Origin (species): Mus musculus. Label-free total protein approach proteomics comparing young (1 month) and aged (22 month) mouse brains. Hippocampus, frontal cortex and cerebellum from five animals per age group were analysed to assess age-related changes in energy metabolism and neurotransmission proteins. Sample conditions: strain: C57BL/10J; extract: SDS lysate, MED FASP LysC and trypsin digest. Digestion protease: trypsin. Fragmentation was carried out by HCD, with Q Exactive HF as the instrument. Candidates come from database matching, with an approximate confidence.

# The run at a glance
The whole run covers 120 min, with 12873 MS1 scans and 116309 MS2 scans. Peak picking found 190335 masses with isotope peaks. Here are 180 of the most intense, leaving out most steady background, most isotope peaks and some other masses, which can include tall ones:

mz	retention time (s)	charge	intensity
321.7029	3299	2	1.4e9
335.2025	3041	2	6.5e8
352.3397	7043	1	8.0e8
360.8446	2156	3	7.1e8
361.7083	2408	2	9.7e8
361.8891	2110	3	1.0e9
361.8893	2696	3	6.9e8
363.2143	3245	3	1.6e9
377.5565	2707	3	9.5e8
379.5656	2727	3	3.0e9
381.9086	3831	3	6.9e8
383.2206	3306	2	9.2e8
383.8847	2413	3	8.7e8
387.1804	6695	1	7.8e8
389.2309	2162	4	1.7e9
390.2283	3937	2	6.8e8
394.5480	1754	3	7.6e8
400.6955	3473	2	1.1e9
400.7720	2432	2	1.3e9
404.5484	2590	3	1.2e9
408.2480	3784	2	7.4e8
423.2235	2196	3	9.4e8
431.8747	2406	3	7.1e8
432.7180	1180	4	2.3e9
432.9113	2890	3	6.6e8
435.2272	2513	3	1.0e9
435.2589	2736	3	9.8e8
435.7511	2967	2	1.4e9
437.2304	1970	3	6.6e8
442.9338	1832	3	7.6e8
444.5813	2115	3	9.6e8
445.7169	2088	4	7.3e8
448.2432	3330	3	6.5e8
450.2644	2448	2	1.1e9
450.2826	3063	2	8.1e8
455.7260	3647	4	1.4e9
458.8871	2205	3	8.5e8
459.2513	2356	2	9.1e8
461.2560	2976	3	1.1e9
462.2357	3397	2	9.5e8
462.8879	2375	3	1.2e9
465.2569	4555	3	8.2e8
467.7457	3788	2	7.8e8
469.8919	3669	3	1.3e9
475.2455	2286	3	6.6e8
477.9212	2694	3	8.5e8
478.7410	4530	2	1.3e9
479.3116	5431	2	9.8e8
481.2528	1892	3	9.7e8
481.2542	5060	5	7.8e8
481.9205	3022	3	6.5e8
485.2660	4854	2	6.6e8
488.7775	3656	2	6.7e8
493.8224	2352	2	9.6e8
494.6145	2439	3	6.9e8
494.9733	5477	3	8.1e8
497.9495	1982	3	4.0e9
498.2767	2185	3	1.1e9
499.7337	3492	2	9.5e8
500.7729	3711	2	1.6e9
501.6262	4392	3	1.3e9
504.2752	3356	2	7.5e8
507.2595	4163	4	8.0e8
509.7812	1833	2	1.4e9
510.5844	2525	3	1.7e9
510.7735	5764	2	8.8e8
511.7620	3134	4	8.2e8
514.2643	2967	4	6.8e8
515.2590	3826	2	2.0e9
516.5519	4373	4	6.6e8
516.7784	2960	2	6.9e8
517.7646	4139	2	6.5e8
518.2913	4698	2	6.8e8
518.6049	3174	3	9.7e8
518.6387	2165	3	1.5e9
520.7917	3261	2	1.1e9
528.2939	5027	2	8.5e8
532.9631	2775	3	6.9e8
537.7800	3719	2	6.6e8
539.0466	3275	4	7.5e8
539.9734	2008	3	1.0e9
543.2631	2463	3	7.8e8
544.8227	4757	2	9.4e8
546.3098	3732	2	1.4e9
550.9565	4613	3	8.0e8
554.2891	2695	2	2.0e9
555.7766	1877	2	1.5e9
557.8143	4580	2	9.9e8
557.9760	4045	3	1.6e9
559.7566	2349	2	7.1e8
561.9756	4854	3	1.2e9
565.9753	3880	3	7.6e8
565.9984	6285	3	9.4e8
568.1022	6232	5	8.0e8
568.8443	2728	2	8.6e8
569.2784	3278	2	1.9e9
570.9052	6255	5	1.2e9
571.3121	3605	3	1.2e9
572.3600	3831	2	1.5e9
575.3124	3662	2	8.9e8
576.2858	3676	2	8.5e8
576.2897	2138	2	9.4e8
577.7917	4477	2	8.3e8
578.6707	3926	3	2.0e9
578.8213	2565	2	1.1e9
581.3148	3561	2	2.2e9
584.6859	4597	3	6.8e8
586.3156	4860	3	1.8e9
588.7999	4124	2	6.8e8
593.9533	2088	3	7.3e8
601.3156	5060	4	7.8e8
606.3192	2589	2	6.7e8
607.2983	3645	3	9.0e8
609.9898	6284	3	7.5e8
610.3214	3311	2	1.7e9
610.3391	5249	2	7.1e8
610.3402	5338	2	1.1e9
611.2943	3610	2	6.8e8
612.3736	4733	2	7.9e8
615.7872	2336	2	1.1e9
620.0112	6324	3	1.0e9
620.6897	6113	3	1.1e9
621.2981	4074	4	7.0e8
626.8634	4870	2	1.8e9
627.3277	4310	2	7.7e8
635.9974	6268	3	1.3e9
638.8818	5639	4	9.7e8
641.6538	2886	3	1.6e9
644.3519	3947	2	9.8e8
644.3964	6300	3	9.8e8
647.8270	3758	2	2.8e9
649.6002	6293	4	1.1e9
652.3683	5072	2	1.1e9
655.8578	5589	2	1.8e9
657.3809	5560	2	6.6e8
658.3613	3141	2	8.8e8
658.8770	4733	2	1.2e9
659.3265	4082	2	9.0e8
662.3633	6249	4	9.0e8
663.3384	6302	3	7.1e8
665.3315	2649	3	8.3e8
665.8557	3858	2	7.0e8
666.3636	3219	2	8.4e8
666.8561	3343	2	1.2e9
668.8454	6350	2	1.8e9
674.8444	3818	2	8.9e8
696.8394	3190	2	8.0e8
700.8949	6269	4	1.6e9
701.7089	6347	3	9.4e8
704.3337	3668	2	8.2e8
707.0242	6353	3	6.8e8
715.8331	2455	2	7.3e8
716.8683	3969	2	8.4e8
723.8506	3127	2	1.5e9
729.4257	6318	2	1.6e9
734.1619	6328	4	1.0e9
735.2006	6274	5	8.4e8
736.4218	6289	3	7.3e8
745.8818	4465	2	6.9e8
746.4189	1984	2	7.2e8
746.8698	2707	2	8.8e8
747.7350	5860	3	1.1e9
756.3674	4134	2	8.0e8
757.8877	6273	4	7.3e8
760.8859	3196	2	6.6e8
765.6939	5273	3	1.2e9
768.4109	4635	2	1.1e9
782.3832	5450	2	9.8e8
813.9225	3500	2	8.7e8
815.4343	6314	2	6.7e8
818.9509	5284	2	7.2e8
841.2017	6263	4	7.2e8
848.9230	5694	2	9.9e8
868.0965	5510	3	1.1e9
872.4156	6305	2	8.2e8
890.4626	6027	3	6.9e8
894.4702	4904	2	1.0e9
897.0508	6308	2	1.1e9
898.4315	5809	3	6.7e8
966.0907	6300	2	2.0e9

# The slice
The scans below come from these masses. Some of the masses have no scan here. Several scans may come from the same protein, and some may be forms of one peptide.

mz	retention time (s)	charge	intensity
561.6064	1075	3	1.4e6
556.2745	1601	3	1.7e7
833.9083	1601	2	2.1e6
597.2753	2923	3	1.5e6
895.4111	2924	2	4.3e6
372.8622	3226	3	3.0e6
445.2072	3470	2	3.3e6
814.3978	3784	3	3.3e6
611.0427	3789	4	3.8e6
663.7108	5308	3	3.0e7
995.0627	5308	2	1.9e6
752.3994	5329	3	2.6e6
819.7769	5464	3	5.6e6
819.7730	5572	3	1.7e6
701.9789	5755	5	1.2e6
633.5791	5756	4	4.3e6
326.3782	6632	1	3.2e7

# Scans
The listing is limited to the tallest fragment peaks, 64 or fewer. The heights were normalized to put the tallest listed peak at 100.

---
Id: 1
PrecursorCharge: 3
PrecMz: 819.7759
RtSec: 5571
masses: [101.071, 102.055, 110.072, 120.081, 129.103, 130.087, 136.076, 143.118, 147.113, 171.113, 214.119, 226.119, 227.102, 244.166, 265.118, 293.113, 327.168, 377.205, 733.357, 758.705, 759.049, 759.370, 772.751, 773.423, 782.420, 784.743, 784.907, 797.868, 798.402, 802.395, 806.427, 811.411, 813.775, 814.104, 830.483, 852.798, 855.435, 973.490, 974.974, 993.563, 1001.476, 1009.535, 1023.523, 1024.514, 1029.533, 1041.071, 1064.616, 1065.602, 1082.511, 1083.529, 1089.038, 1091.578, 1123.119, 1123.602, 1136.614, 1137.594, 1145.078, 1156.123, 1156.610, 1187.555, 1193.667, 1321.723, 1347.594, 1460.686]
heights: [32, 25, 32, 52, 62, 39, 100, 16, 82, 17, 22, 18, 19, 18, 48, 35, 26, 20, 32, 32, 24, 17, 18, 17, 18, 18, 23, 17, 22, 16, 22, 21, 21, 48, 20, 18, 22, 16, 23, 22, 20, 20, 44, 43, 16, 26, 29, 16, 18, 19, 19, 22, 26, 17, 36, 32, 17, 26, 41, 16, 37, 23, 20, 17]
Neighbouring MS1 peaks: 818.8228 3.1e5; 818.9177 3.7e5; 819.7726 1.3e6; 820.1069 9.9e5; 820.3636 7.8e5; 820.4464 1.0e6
Assignments:
* 101.071 = imm(Q)
* 102.055 = imm(E)
* 129.103 = y1-H2O
* 130.087 = y1-NH3
* 136.076 = imm(Y)
* 147.113 = y1
* 214.119 = b2
* 226.119 = GPA internal
* 377.205 = y3
* 813.775 = prec-H2O^3+
* 814.104 = prec-NH3^3+
* 855.435 = b8
* 993.563 = y8
* 1023.523 = b10
* 1041.071 = b19^2+
* 1064.616 = y9
* 1065.602 = y19^2+
* 1091.578 = b20^2+
* 1136.614 = b11
* 1156.123 = b21^2+
* 1193.667 = y10
* 1321.723 = y11
Peptide: [Carbamyl]-AVNLSRNGPALQEAYVRVVTEK
Match probability: 65%
From: Drebrin-like protein (Dbnl, Q62418), if the peptide is right

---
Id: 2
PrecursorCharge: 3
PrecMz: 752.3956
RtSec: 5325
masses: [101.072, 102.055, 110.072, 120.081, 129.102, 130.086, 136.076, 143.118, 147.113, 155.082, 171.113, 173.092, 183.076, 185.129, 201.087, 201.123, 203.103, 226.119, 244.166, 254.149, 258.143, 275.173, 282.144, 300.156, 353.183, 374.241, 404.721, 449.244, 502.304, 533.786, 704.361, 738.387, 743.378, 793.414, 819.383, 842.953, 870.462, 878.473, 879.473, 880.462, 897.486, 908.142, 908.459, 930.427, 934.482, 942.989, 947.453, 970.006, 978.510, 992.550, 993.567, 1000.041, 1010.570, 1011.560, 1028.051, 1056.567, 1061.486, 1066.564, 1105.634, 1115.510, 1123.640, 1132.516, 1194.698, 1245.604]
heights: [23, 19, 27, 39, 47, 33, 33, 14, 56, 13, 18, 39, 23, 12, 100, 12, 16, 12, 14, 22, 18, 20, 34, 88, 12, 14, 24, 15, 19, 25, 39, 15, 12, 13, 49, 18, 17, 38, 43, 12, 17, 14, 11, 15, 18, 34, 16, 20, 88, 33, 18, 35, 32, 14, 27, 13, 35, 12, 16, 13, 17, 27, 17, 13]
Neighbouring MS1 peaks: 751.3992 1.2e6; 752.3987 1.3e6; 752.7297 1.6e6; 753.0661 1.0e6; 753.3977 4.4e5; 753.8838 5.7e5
Assignments:
* 101.072 = imm(Q)
* 102.055 = a1
* 129.102 = y1-H2O
* 130.086 = y1-NH3
* 143.118 = AV-CO internal
* 147.113 = y1
* 171.113 = AV internal
* 173.092 = a2
* 183.076 = b2-H2O
* 185.129 = AL internal
* 201.087 = b2
* 258.143 = y2-NH3
* 275.173 = y2
* 282.144 = b3-H2O
* 300.156 = b3
* 353.183 = b4-H2O
* 374.241 = y3
* 404.721 = b8-H2O^2+
* 449.244 = b9^2+
* 502.304 = y4
* 704.361 = y6
* 793.414 = y14^2+
* 819.383 = y7
* 842.953 = y15^2+
* 878.473 = y16^2+
* 879.473 = b9-H2O
* 880.462 = b9-NH3
* 897.486 = b9
* 930.427 = y8-NH3
* 934.482 = y17-NH3^2+
* 942.989 = y17^2+
* 947.453 = y8
* 970.006 = y18-NH3^2+
* 978.510 = y18^2+
* 992.550 = b10-H2O
* 1010.570 = b10
* 1028.051 = y19^2+
* 1061.486 = y9
* 1105.634 = b11-H2O
* 1115.510 = y10-NH3
* 1123.640 = b11
* 1132.516 = y10
* 1194.698 = b12
* 1245.604 = y11
Peptide: EAVAEAVRALLANQDSDQVQK
Match probability: 99%
From: Serine--tRNA ligase, mitochondrial (Sars2, Q9JJL8)

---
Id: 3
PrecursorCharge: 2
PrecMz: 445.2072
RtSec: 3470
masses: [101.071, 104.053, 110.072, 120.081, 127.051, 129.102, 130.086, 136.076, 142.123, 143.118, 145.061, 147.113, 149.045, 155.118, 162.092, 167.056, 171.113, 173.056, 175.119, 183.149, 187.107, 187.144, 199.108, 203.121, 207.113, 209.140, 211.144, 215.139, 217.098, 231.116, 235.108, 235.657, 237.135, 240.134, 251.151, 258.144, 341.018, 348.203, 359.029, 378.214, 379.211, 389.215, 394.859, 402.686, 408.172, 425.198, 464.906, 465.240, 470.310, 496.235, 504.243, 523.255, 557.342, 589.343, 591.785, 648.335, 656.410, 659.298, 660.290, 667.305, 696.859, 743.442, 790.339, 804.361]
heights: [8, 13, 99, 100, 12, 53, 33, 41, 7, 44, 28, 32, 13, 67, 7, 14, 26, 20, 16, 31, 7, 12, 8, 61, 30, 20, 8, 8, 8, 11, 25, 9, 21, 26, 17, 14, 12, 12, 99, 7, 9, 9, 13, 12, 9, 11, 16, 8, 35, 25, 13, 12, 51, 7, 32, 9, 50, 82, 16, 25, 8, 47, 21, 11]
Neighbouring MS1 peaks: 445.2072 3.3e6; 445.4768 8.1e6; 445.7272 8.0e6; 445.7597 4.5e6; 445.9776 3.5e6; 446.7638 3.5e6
Assignments:
* 104.053 = imm(M)
* 120.081 = imm(F)
* 136.076 = imm(Y)
* 175.119 = y1
* 203.121 = a2
* 231.116 = b2
* 408.172 = y3-NH3
* 425.198 = y3
* 496.235 = y4
* 659.298 = y5
* 790.339 = y6
Peptide: VMYAFCR
Match probability: 98%
From: Drebrin-like protein (Dbnl, Q62418)

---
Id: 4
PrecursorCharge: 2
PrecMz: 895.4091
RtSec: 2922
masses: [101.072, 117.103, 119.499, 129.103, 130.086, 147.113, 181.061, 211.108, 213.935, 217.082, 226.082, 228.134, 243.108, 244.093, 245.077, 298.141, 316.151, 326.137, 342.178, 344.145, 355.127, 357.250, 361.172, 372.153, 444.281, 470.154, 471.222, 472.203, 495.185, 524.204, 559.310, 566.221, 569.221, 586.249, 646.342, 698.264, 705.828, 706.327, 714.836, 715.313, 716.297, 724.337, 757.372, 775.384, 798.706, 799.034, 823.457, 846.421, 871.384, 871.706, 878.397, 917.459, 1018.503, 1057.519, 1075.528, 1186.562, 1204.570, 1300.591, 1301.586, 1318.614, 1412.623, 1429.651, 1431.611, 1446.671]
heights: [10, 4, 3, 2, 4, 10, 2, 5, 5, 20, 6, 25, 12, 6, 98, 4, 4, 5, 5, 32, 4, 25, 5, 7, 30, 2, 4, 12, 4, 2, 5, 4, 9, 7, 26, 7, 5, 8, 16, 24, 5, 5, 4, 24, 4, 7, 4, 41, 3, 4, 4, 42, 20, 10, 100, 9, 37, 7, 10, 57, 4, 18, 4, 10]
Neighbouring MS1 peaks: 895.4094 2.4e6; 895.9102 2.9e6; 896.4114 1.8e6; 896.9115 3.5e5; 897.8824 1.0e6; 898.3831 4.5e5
Assignments:
* 101.072 = imm(Q)
* 129.103 = y1-H2O
* 130.086 = y1-NH3
* 147.113 = y1
* 217.082 = a2
* 226.082 = NE-H2O internal
* 228.134 = VQ internal
* 243.108 = QN internal
* 244.093 = NE internal
* 245.077 = b2
* 316.151 = a3
* 326.137 = b3-H2O
* 342.178 = VQN internal
* 344.145 = b3
* 357.250 = y3
* 372.153 = QNE internal
* 444.281 = y4
* 471.222 = EVQN internal
* 472.203 = b4
* 559.310 = y5
* 569.221 = b5-NH3
* 586.249 = b5
* 646.342 = y6
* 698.264 = b6-NH3
* 714.836 = y14-H2O^2+
* 757.372 = y7-H2O
* 775.384 = y7
* 846.421 = y8
* 917.459 = y9
* 1018.503 = y10
* 1057.519 = y11-H2O
* 1075.528 = y11
* 1186.562 = y12-H2O
* 1204.570 = y12
* 1300.591 = y13-H2O
* 1301.586 = y13-NH3
* 1318.614 = y13
* 1429.651 = y14-NH3
* 1446.671 = y14
Peptide: DEVQNEGTAAESDSPLK
Match probability: 99%
From: Cell cycle and apoptosis regulator protein 2 (Ccar2, Q8VDP4)

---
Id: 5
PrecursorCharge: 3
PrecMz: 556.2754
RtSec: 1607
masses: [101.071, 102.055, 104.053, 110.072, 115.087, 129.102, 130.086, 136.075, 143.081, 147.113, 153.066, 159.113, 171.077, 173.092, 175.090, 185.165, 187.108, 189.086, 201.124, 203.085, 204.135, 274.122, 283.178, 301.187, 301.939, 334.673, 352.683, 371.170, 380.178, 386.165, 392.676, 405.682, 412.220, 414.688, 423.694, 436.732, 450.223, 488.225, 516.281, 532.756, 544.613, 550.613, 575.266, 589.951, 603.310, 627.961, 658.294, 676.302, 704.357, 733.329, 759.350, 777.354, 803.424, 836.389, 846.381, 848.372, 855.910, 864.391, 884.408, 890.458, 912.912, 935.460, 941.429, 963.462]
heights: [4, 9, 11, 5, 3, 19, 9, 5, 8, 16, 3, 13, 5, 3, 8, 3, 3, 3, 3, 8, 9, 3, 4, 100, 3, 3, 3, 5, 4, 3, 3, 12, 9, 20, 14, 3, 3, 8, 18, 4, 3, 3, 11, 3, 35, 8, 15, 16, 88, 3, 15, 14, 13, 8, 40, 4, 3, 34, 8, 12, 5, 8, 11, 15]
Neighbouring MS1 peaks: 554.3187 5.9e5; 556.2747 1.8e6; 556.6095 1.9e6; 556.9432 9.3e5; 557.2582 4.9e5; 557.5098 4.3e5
Assignments:
* 101.071 = imm(Q)
* 102.055 = a1
* 104.053 = imm(M)
* 129.102 = y1-H2O
* 130.086 = y1-NH3
* 147.113 = y1
* 171.077 = ST-H2O internal
* 175.090 = AM-CO internal
* 187.108 = y2-NH3
* 189.086 = ST internal
* 201.124 = VT internal
* 203.085 = AM internal
* 204.135 = y2
* 283.178 = y3-H2O
* 301.187 = y3
* 352.683 = y7^2+
* 380.178 = b7-H2O^2+
* 412.220 = y4-NH3
* 423.694 = b8-H2O^2+
* 436.732 = y9-H2O^2+
* 488.225 = b4
* 516.281 = y5
* 532.756 = b10^2+
* 575.266 = b5
* 603.310 = y6
* 658.294 = b6-H2O
* 676.302 = b6
* 704.357 = y7
* 759.350 = b7-H2O
* 777.354 = b7
* 803.424 = y8
* 836.389 = a8
* 846.381 = b8-H2O
* 864.391 = b8
* 890.458 = y9
* 935.460 = a9
* 963.462 = b9
Peptide: ERAMSTTSVTSSQPGK
Match probability: 99%
From: Drebrin-like protein (Dbnl, Q62418)

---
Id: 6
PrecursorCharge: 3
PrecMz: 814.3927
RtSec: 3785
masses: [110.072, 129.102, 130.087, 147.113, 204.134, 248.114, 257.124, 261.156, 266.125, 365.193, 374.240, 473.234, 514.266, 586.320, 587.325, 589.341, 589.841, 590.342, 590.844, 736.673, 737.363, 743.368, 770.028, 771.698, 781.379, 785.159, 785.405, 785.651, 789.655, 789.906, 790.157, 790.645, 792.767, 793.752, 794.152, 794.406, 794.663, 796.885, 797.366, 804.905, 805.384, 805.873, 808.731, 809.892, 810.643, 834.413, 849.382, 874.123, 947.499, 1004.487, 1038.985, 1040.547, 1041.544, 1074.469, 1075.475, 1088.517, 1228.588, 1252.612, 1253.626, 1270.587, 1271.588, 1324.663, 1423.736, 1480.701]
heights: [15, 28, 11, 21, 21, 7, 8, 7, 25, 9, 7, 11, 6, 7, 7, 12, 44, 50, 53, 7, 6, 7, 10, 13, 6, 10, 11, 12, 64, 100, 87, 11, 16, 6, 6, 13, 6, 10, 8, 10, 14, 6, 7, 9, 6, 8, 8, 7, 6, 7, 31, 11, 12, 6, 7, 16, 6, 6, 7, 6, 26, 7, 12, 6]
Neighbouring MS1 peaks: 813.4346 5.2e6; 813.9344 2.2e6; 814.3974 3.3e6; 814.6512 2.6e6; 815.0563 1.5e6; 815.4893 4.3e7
Assignments:
* 110.072 = imm(H)
* 129.102 = y1-H2O
* 130.087 = y1-NH3
* 147.113 = y1
* 248.114 = b3-H2O
* 266.125 = b3
* 365.193 = b4
* 771.698 = y20^3+
* 796.885 = b15^2+
* 849.382 = y7
* 1038.985 = y18^2+
* 1088.517 = y19^2+
Peptide: GAHVTINARAEEDVEPECIMEK
Match probability: 60%
From: Drebrin-like protein (Dbnl, Q62418), if the peptide is right

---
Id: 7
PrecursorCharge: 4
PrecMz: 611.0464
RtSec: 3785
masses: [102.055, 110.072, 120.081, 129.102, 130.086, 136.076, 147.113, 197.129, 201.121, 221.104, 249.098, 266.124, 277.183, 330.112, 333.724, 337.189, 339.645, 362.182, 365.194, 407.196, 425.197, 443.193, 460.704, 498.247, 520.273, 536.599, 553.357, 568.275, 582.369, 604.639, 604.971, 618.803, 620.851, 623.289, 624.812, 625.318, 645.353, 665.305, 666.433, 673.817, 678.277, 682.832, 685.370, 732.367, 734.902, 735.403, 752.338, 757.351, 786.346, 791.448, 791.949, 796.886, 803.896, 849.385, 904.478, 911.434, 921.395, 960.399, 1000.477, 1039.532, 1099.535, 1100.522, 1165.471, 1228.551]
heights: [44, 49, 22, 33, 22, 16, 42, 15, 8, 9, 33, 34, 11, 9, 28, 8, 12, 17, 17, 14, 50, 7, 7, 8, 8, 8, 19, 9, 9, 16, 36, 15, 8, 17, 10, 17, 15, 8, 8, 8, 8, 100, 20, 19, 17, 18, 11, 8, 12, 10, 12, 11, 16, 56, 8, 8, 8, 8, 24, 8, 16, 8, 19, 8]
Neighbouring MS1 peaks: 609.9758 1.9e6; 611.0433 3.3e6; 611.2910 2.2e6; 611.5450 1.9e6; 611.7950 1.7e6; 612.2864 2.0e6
Assignments:
* 102.055 = imm(E)
* 110.072 = imm(H)
* 129.102 = y1-H2O
* 130.086 = y1-NH3
* 147.113 = y1
* 201.121 = VT internal
* 266.124 = b3
* 330.112 = PEC internal
* 365.194 = b4
* 407.196 = y3
* 425.197 = y7^2+
* 443.193 = PECI internal
* 623.289 = y5
* 625.318 = b12^2+
* 682.832 = b13^2+
* 732.367 = b14^2+
* 752.338 = y6
* 796.886 = b15^2+
* 849.385 = y7
Peptide: GAHVTINARAEEDVEPECIMEK
Match probability: 90%
From: Drebrin-like protein (Dbnl, Q62418)

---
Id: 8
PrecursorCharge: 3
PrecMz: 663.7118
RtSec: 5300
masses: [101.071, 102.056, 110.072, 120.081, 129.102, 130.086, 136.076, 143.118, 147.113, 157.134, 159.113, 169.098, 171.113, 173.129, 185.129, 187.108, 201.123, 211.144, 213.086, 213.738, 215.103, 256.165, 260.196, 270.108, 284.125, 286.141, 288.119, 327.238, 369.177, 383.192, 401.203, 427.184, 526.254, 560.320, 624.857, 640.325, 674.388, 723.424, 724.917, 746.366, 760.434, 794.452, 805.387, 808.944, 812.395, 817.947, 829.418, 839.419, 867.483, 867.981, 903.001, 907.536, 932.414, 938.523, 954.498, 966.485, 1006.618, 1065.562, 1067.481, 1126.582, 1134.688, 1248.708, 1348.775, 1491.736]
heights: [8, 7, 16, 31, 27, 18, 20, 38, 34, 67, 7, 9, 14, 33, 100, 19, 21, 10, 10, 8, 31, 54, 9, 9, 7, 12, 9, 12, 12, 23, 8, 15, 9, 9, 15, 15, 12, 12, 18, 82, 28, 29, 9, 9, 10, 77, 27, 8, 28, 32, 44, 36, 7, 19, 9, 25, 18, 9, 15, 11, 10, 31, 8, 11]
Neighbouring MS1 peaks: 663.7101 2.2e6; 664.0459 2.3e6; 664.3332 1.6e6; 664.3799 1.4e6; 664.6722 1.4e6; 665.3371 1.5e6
Assignments:
* 101.071 = imm(Q)
* 129.102 = y1-H2O
* 130.086 = y1-NH3
* 136.076 = imm(Y)
* 143.118 = AV-CO internal
* 147.113 = y1
* 157.134 = a2
* 159.113 = y3^2+
* 171.113 = AV internal
* 173.129 = TV-CO internal
* 185.129 = b2
* 187.108 = VD-CO internal
* 201.123 = TV internal
* 215.103 = VD internal
* 256.165 = b3
* 260.196 = y2
* 270.108 = DAT-H2O internal
* 286.141 = AVD internal
* 288.119 = DAT internal
* 624.857 = y11^2+
* 674.388 = y12^2+
* 724.917 = y13^2+
* 760.434 = y14^2+
* 794.452 = y7
* 808.944 = y15-H2O^2+
* 817.947 = y15^2+
* 867.483 = y16^2+
* 867.981 = y16^2+ iso1
* 903.001 = y17^2+
* 907.536 = y8
* 938.523 = y18^2+
* 966.485 = b10-NH3
* 1065.562 = b11-NH3
* 1248.708 = y11
Peptide: LAAVDATVNQVLASRYGIK
Match probability: 99%
From: Protein disulfide-isomerase A6 (Pdia6, Q922R8)

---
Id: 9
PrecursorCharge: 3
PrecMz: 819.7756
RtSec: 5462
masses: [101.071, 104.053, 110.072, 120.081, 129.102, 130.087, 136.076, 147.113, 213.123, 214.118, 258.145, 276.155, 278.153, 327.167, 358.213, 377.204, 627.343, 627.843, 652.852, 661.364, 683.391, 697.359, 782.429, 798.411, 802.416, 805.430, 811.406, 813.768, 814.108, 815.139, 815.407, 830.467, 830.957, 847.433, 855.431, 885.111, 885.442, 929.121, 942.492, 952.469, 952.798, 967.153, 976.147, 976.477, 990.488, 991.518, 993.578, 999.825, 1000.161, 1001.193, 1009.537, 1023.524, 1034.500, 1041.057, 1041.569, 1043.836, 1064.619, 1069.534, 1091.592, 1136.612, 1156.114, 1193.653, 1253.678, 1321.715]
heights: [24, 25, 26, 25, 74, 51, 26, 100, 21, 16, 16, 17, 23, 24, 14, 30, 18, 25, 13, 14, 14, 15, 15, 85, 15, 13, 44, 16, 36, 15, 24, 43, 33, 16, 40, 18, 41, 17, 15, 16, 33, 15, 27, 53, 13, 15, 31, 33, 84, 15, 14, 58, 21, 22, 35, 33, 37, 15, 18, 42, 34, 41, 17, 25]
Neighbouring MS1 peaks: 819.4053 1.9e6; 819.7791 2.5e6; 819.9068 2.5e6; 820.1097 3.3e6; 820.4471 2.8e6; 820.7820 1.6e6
Assignments:
* 101.071 = imm(Q)
* 129.102 = y1-H2O
* 130.087 = y1-NH3
* 136.076 = imm(Y)
* 147.113 = y1
* 214.118 = b2
* 258.145 = y2-H2O
* 276.155 = y2
* 377.204 = y3
* 652.852 = y11-NH3^2+
* 661.364 = y11^2+
* 697.359 = b13^2+
* 798.411 = b7
* 813.768 = prec-H2O^3+
* 814.108 = prec-NH3^3+
* 830.467 = y15^2+
* 855.431 = b8
* 991.518 = b18^2+
* 993.578 = y8
* 1023.524 = b10
* 1041.057 = b19^2+
* 1064.619 = y9
* 1091.592 = b20^2+
* 1136.612 = b11
* 1156.114 = b21^2+
* 1193.653 = y10
* 1321.715 = y11
Peptide: [Carbamyl]-AVNLSRNGPALQEAYVRVVTEK
Match probability: 75%
From: Drebrin-like protein (Dbnl, Q62418), if the peptide is right

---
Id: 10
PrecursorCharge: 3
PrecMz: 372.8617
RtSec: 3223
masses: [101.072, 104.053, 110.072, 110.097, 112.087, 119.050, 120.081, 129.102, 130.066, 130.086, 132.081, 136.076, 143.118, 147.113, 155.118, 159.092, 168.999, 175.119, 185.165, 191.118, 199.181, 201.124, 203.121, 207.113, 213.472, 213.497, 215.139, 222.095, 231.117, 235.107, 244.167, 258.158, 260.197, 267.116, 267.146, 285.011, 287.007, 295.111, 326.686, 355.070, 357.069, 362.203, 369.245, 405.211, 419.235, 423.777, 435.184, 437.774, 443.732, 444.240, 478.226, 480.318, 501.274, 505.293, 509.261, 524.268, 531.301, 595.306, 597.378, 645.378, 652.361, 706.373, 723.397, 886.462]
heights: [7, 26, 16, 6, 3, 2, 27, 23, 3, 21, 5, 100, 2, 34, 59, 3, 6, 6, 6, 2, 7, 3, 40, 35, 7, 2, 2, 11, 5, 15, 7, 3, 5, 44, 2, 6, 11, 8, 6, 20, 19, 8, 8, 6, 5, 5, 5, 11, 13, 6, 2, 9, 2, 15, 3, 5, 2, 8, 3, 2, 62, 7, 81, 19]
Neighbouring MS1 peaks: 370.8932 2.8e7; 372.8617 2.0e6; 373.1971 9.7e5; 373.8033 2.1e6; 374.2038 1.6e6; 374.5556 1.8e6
Compared with scan 3, the neutral mass is about 227.16 Da heavier. Recurring here: that scan's b2. Moved by the same mass: that scan's y3 to 652.361 (y5 here), y4 to 723.397 (y6 here), y5 to 886.462 (y7 here).
Assignments:
* 104.053 = imm(M)
* 112.087 = imm(R-NH3)
* 120.081 = imm(F)
* 129.102 = y1-H2O
* 130.086 = y1-NH3
* 136.076 = imm(Y)
* 147.113 = y1
* 203.121 = a2
* 207.113 = YA-CO internal
* 231.117 = b2
* 235.107 = YA internal
* 267.116 = MY-CO internal
* 295.111 = MY internal
* 326.686 = y5^2+
* 362.203 = y6^2+
* 443.732 = y7^2+
* 478.226 = AFCR internal
* 505.293 = y4
* 652.361 = y5
* 706.373 = y6-NH3
* 723.397 = y6
* 886.462 = y7
Peptide: VMYAFCRVK
Match probability: 99%
From: Drebrin-like protein (Dbnl, Q62418)

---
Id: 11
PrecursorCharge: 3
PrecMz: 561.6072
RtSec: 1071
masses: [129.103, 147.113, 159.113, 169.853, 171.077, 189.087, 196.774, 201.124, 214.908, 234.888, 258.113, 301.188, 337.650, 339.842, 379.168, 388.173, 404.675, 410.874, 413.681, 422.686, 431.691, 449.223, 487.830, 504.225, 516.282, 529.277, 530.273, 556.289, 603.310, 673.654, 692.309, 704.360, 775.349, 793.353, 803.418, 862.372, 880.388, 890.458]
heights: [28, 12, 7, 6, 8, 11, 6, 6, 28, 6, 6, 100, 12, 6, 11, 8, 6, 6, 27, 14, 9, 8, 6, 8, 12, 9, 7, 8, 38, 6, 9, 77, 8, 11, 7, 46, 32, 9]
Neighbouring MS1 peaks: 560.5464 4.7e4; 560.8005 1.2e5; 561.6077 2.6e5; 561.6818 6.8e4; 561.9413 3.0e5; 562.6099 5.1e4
Compared with scan 5, the neutral mass is about 16.00 Da heavier. Shared peaks include that scan's y1, y3, y5, y6, y7, y8 and y9. Shifted by that mass: that scan's b4 to 504.225, b6 to 692.309, b7 to 793.353, b8 to 880.388.
Assignments:
* 129.103 = y1-H2O
* 147.113 = y1
* 171.077 = ST-H2O internal
* 189.087 = ST internal
* 201.124 = VT internal
* 301.188 = y3
* 337.650 = b6-H2O^2+
* 388.173 = b7-H2O^2+
* 431.691 = b8-H2O^2+
* 504.225 = b4
* 516.282 = y5
* 603.310 = y6
* 692.309 = b6
* 704.360 = y7
* 775.349 = b7-H2O
* 793.353 = b7
* 803.418 = y8
* 862.372 = b8-H2O
* 880.388 = b8
* 890.458 = y9
Peptide: ERAM[Oxidation]STTSVTSSQPGK
Match probability: 99%
From: Drebrin-like protein (Dbnl, Q62418)

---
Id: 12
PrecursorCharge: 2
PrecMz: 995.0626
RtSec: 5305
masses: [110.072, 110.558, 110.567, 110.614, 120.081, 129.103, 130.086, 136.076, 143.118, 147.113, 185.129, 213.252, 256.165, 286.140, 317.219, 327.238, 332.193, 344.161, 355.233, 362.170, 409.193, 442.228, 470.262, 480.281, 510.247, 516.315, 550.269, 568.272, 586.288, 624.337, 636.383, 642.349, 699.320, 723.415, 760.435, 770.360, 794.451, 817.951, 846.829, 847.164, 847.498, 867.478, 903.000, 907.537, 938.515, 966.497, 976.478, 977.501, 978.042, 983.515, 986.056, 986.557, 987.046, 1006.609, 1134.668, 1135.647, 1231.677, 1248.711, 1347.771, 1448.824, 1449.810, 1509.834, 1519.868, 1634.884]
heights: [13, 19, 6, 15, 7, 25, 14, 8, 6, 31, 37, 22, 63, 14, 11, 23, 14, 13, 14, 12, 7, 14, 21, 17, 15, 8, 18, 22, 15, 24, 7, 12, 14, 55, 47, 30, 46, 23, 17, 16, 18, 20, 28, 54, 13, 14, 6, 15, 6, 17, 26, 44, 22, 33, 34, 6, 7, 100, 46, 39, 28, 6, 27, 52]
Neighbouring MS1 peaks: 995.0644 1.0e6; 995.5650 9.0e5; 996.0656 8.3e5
Same neutral mass as scan 8, at another charge and at about the same time. The peaks in common include scan 8's y7, y8, y11, y14^2+, y15^2+, y16^2+, y17^2+ and y18^2+.
Assignments:
* 129.103 = y1-H2O
* 130.086 = y1-NH3
* 136.076 = imm(Y)
* 147.113 = y1
* 185.129 = b2
* 256.165 = b3
* 286.140 = AVD internal
* 317.219 = y3
* 327.238 = a4
* 355.233 = b4
* 470.262 = b5
* 480.281 = y4
* 624.337 = b7-H2O
* 636.383 = y5
* 642.349 = b7
* 723.415 = y6
* 760.435 = y14^2+
* 794.451 = y7
* 817.951 = y15^2+
* 867.478 = y16^2+
* 903.000 = y17^2+
* 907.537 = y8
* 938.515 = y18^2+
* 966.497 = b10-NH3
* 983.515 = b10
* 986.056 = prec-H2O^2+
* 986.557 = prec-NH3^2+
* 1006.609 = y9
* 1134.668 = y10
* 1231.677 = y11-NH3
* 1248.711 = y11
* 1347.771 = y12
* 1448.824 = y13
* 1509.834 = b15
* 1519.868 = y14
* 1634.884 = y15
Peptide: LAAVDATVNQVLASRYGIK
Match probability: 99%
From: Protein disulfide-isomerase A6 (Pdia6, Q922R8)

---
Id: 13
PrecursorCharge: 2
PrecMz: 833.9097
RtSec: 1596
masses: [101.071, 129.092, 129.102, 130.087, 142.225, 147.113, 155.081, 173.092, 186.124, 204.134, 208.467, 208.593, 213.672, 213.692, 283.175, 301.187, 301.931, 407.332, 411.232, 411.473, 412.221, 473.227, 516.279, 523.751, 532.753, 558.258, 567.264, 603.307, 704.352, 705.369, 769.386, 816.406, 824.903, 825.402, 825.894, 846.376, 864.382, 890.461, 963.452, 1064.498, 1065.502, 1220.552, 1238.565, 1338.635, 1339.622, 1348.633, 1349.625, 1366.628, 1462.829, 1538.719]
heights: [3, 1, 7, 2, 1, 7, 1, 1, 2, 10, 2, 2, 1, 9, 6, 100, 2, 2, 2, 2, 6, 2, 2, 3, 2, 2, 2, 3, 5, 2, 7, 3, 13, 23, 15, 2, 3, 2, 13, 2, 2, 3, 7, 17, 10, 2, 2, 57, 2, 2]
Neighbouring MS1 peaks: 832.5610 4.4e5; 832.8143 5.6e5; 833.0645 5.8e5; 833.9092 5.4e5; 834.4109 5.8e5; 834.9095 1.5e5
The same neutral mass as scan 5, in a different charge state and at about the same time. Shared peaks include scan 5's b10^2+, y1, y2, y3, y5, y6, y7 and y9.
Assignments:
* 101.071 = imm(Q)
* 129.102 = y1-H2O
* 130.087 = y1-NH3
* 147.113 = y1
* 155.081 = PG internal
* 186.124 = y2-H2O
* 204.134 = y2
* 283.175 = y3-H2O
* 301.187 = y3
* 411.232 = y4-H2O
* 412.221 = y4-NH3
* 473.227 = b9-H2O^2+
* 516.279 = y5
* 523.751 = b10-H2O^2+
* 532.753 = b10^2+
* 567.264 = b11-H2O^2+
* 603.307 = y6
* 704.352 = y7
* 769.386 = y15^2+
* 824.903 = prec-H2O^2+
* 825.402 = prec-NH3^2+
* 846.376 = b8-H2O
* 864.382 = b8
* 890.461 = y9
* 963.452 = b9
* 1064.498 = b10
* 1065.502 = b10 iso1
* 1220.552 = b12-H2O
* 1238.565 = b12
* 1338.635 = a13
* 1348.633 = b13-H2O
* 1349.625 = b13-H2O iso1
* 1366.628 = b13
Peptide: ERAMSTTSVTSSQPGK
Match probability: 99%
From: Drebrin-like protein (Dbnl, Q62418)

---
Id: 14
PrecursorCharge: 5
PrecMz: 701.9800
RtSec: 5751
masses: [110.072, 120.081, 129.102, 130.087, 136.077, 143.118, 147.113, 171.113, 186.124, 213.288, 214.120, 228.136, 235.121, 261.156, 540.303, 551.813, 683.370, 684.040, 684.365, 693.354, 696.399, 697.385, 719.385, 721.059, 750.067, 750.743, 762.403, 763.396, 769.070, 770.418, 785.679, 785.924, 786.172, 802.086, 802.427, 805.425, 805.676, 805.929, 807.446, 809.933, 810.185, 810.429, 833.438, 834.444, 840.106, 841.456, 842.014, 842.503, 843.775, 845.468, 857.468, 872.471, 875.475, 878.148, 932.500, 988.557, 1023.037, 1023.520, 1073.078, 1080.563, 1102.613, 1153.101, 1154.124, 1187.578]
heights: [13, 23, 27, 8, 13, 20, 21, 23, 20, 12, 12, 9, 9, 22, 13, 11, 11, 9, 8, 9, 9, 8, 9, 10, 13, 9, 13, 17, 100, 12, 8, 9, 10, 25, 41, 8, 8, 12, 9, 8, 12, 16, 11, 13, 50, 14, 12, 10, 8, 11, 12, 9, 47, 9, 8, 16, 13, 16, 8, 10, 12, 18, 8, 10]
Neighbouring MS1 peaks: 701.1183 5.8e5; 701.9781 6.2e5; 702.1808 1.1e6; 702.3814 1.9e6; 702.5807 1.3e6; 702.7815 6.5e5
Assignments:
* 110.072 = imm(H)
* 129.102 = y1-H2O
* 130.087 = y1-NH3
* 136.077 = imm(Y)
* 143.118 = a2
* 147.113 = y1
* 171.113 = b2
* 186.124 = NV-CO internal
* 214.120 = NV internal
* 228.136 = IN internal
* 235.121 = PH internal
* 261.156 = y2
* 540.303 = y9^2+
* 551.813 = b11^2+
* 721.059 = y18^3+
* 750.067 = y19^3+
* 762.403 = b8
* 769.070 = y20^3+
* 802.086 = y21^3+
* 802.427 = y21^3+ iso1
* 840.106 = y22^3+
* 857.468 = b9-H2O
* 875.475 = b9
* 988.557 = b10
* 1102.613 = b11
* 1153.101 = y20^2+
Peptide: GLVPHNGSLINVGSLLQRAEQQDSGRLYLENK
Match probability: 90%
From: Cell cycle and apoptosis regulator protein 2 (Ccar2, Q8VDP4)

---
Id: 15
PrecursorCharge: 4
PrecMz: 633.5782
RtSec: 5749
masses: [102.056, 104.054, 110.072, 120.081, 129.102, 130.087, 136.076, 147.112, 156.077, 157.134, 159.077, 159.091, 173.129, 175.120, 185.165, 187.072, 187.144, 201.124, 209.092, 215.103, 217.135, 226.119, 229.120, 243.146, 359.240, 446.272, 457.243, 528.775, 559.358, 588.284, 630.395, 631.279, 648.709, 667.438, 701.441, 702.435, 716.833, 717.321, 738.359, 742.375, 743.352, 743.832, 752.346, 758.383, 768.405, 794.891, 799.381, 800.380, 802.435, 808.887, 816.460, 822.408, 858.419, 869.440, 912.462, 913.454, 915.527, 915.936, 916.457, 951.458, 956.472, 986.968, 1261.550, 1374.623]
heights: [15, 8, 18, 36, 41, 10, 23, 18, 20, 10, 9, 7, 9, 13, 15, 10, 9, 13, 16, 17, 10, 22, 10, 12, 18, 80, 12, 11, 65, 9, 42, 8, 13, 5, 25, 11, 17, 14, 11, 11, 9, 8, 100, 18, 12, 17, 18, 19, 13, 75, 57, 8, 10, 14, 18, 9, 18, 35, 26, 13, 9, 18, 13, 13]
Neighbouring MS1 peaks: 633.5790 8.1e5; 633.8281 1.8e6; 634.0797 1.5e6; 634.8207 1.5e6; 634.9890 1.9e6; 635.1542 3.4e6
Assignments:
* 102.056 = imm(E)
* 136.076 = imm(Y)
* 159.077 = TG internal
* 173.129 = LS-CO internal
* 175.120 = y1
* 187.072 = GE internal
* 201.124 = LS internal
* 215.103 = VD internal
* 226.119 = b2-NH3
* 243.146 = b2
* 359.240 = y3
* 446.272 = y4
* 559.358 = y5
* 630.395 = y6
* 716.833 = b13^2+
* 743.832 = b14-NH3^2+
* 752.346 = b14^2+
* 800.380 = b15-NH3^2+
* 808.887 = b15^2+
* 816.460 = y8
* 858.419 = b16^2+
* 915.527 = y9
* 915.936 = b17^2+
* 951.458 = b18^2+
* 986.968 = b19^2+
Peptide: NKPEDYQGGRTGEAIVDAALSALR
Match probability: 90%
From: Protein disulfide-isomerase A6 (Pdia6, Q922R8)

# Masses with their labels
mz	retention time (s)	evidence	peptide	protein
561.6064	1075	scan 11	ERAM[Oxidation]STTSVTSSQPGK	Dbnl
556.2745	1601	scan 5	ERAMSTTSVTSSQPGK	Dbnl
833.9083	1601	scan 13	ERAMSTTSVTSSQPGK	Dbnl
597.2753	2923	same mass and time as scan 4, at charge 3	DEVQNEGTAAESDSPLK	Ccar2
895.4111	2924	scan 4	DEVQNEGTAAESDSPLK	Ccar2
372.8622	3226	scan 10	VMYAFCRVK	Dbnl
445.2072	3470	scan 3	VMYAFCR	Dbnl
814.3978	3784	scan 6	GAHVTINARAEEDVEPECIMEK (uncertain)	Dbnl, if the peptide is right
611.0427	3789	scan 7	GAHVTINARAEEDVEPECIMEK	Dbnl
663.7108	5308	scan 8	LAAVDATVNQVLASRYGIK	Pdia6
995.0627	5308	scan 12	LAAVDATVNQVLASRYGIK	Pdia6
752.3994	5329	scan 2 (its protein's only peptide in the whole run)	EAVAEAVRALLANQDSDQVQK	Sars2 (rests on one peptide)
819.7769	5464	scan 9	[Carbamyl]-AVNLSRNGPALQEAYVRVVTEK (uncertain)	Dbnl, if the peptide is right
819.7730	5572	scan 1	[Carbamyl]-AVNLSRNGPALQEAYVRVVTEK (uncertain)	Dbnl, if the peptide is right
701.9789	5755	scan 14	GLVPHNGSLINVGSLLQRAEQQDSGRLYLENK	Ccar2
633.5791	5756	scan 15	NKPEDYQGGRTGEAIVDAALSALR	Pdia6
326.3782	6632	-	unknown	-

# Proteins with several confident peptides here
- Scans 3, 5, 7, 10, 11 and 13: 4 peptides of Drebrin-like protein (Dbnl, Q62418). These scans cover residues 62-70, 110-131 and 273-288 of its 436 residues. Scans 1, 6 and 9 may belong here too.
- Scans 4 and 14: 2 peptides of Cell cycle and apoptosis regulator protein 2 (Ccar2, Q8VDP4). These scans cover residues 599-615 and 800-831 of its 922 residues.
- Scans 8, 12 and 15: 2 peptides of Protein disulfide-isomerase A6 (Pdia6, Q922R8). These scans cover residues 109-132 and 217-235 of its 440 residues.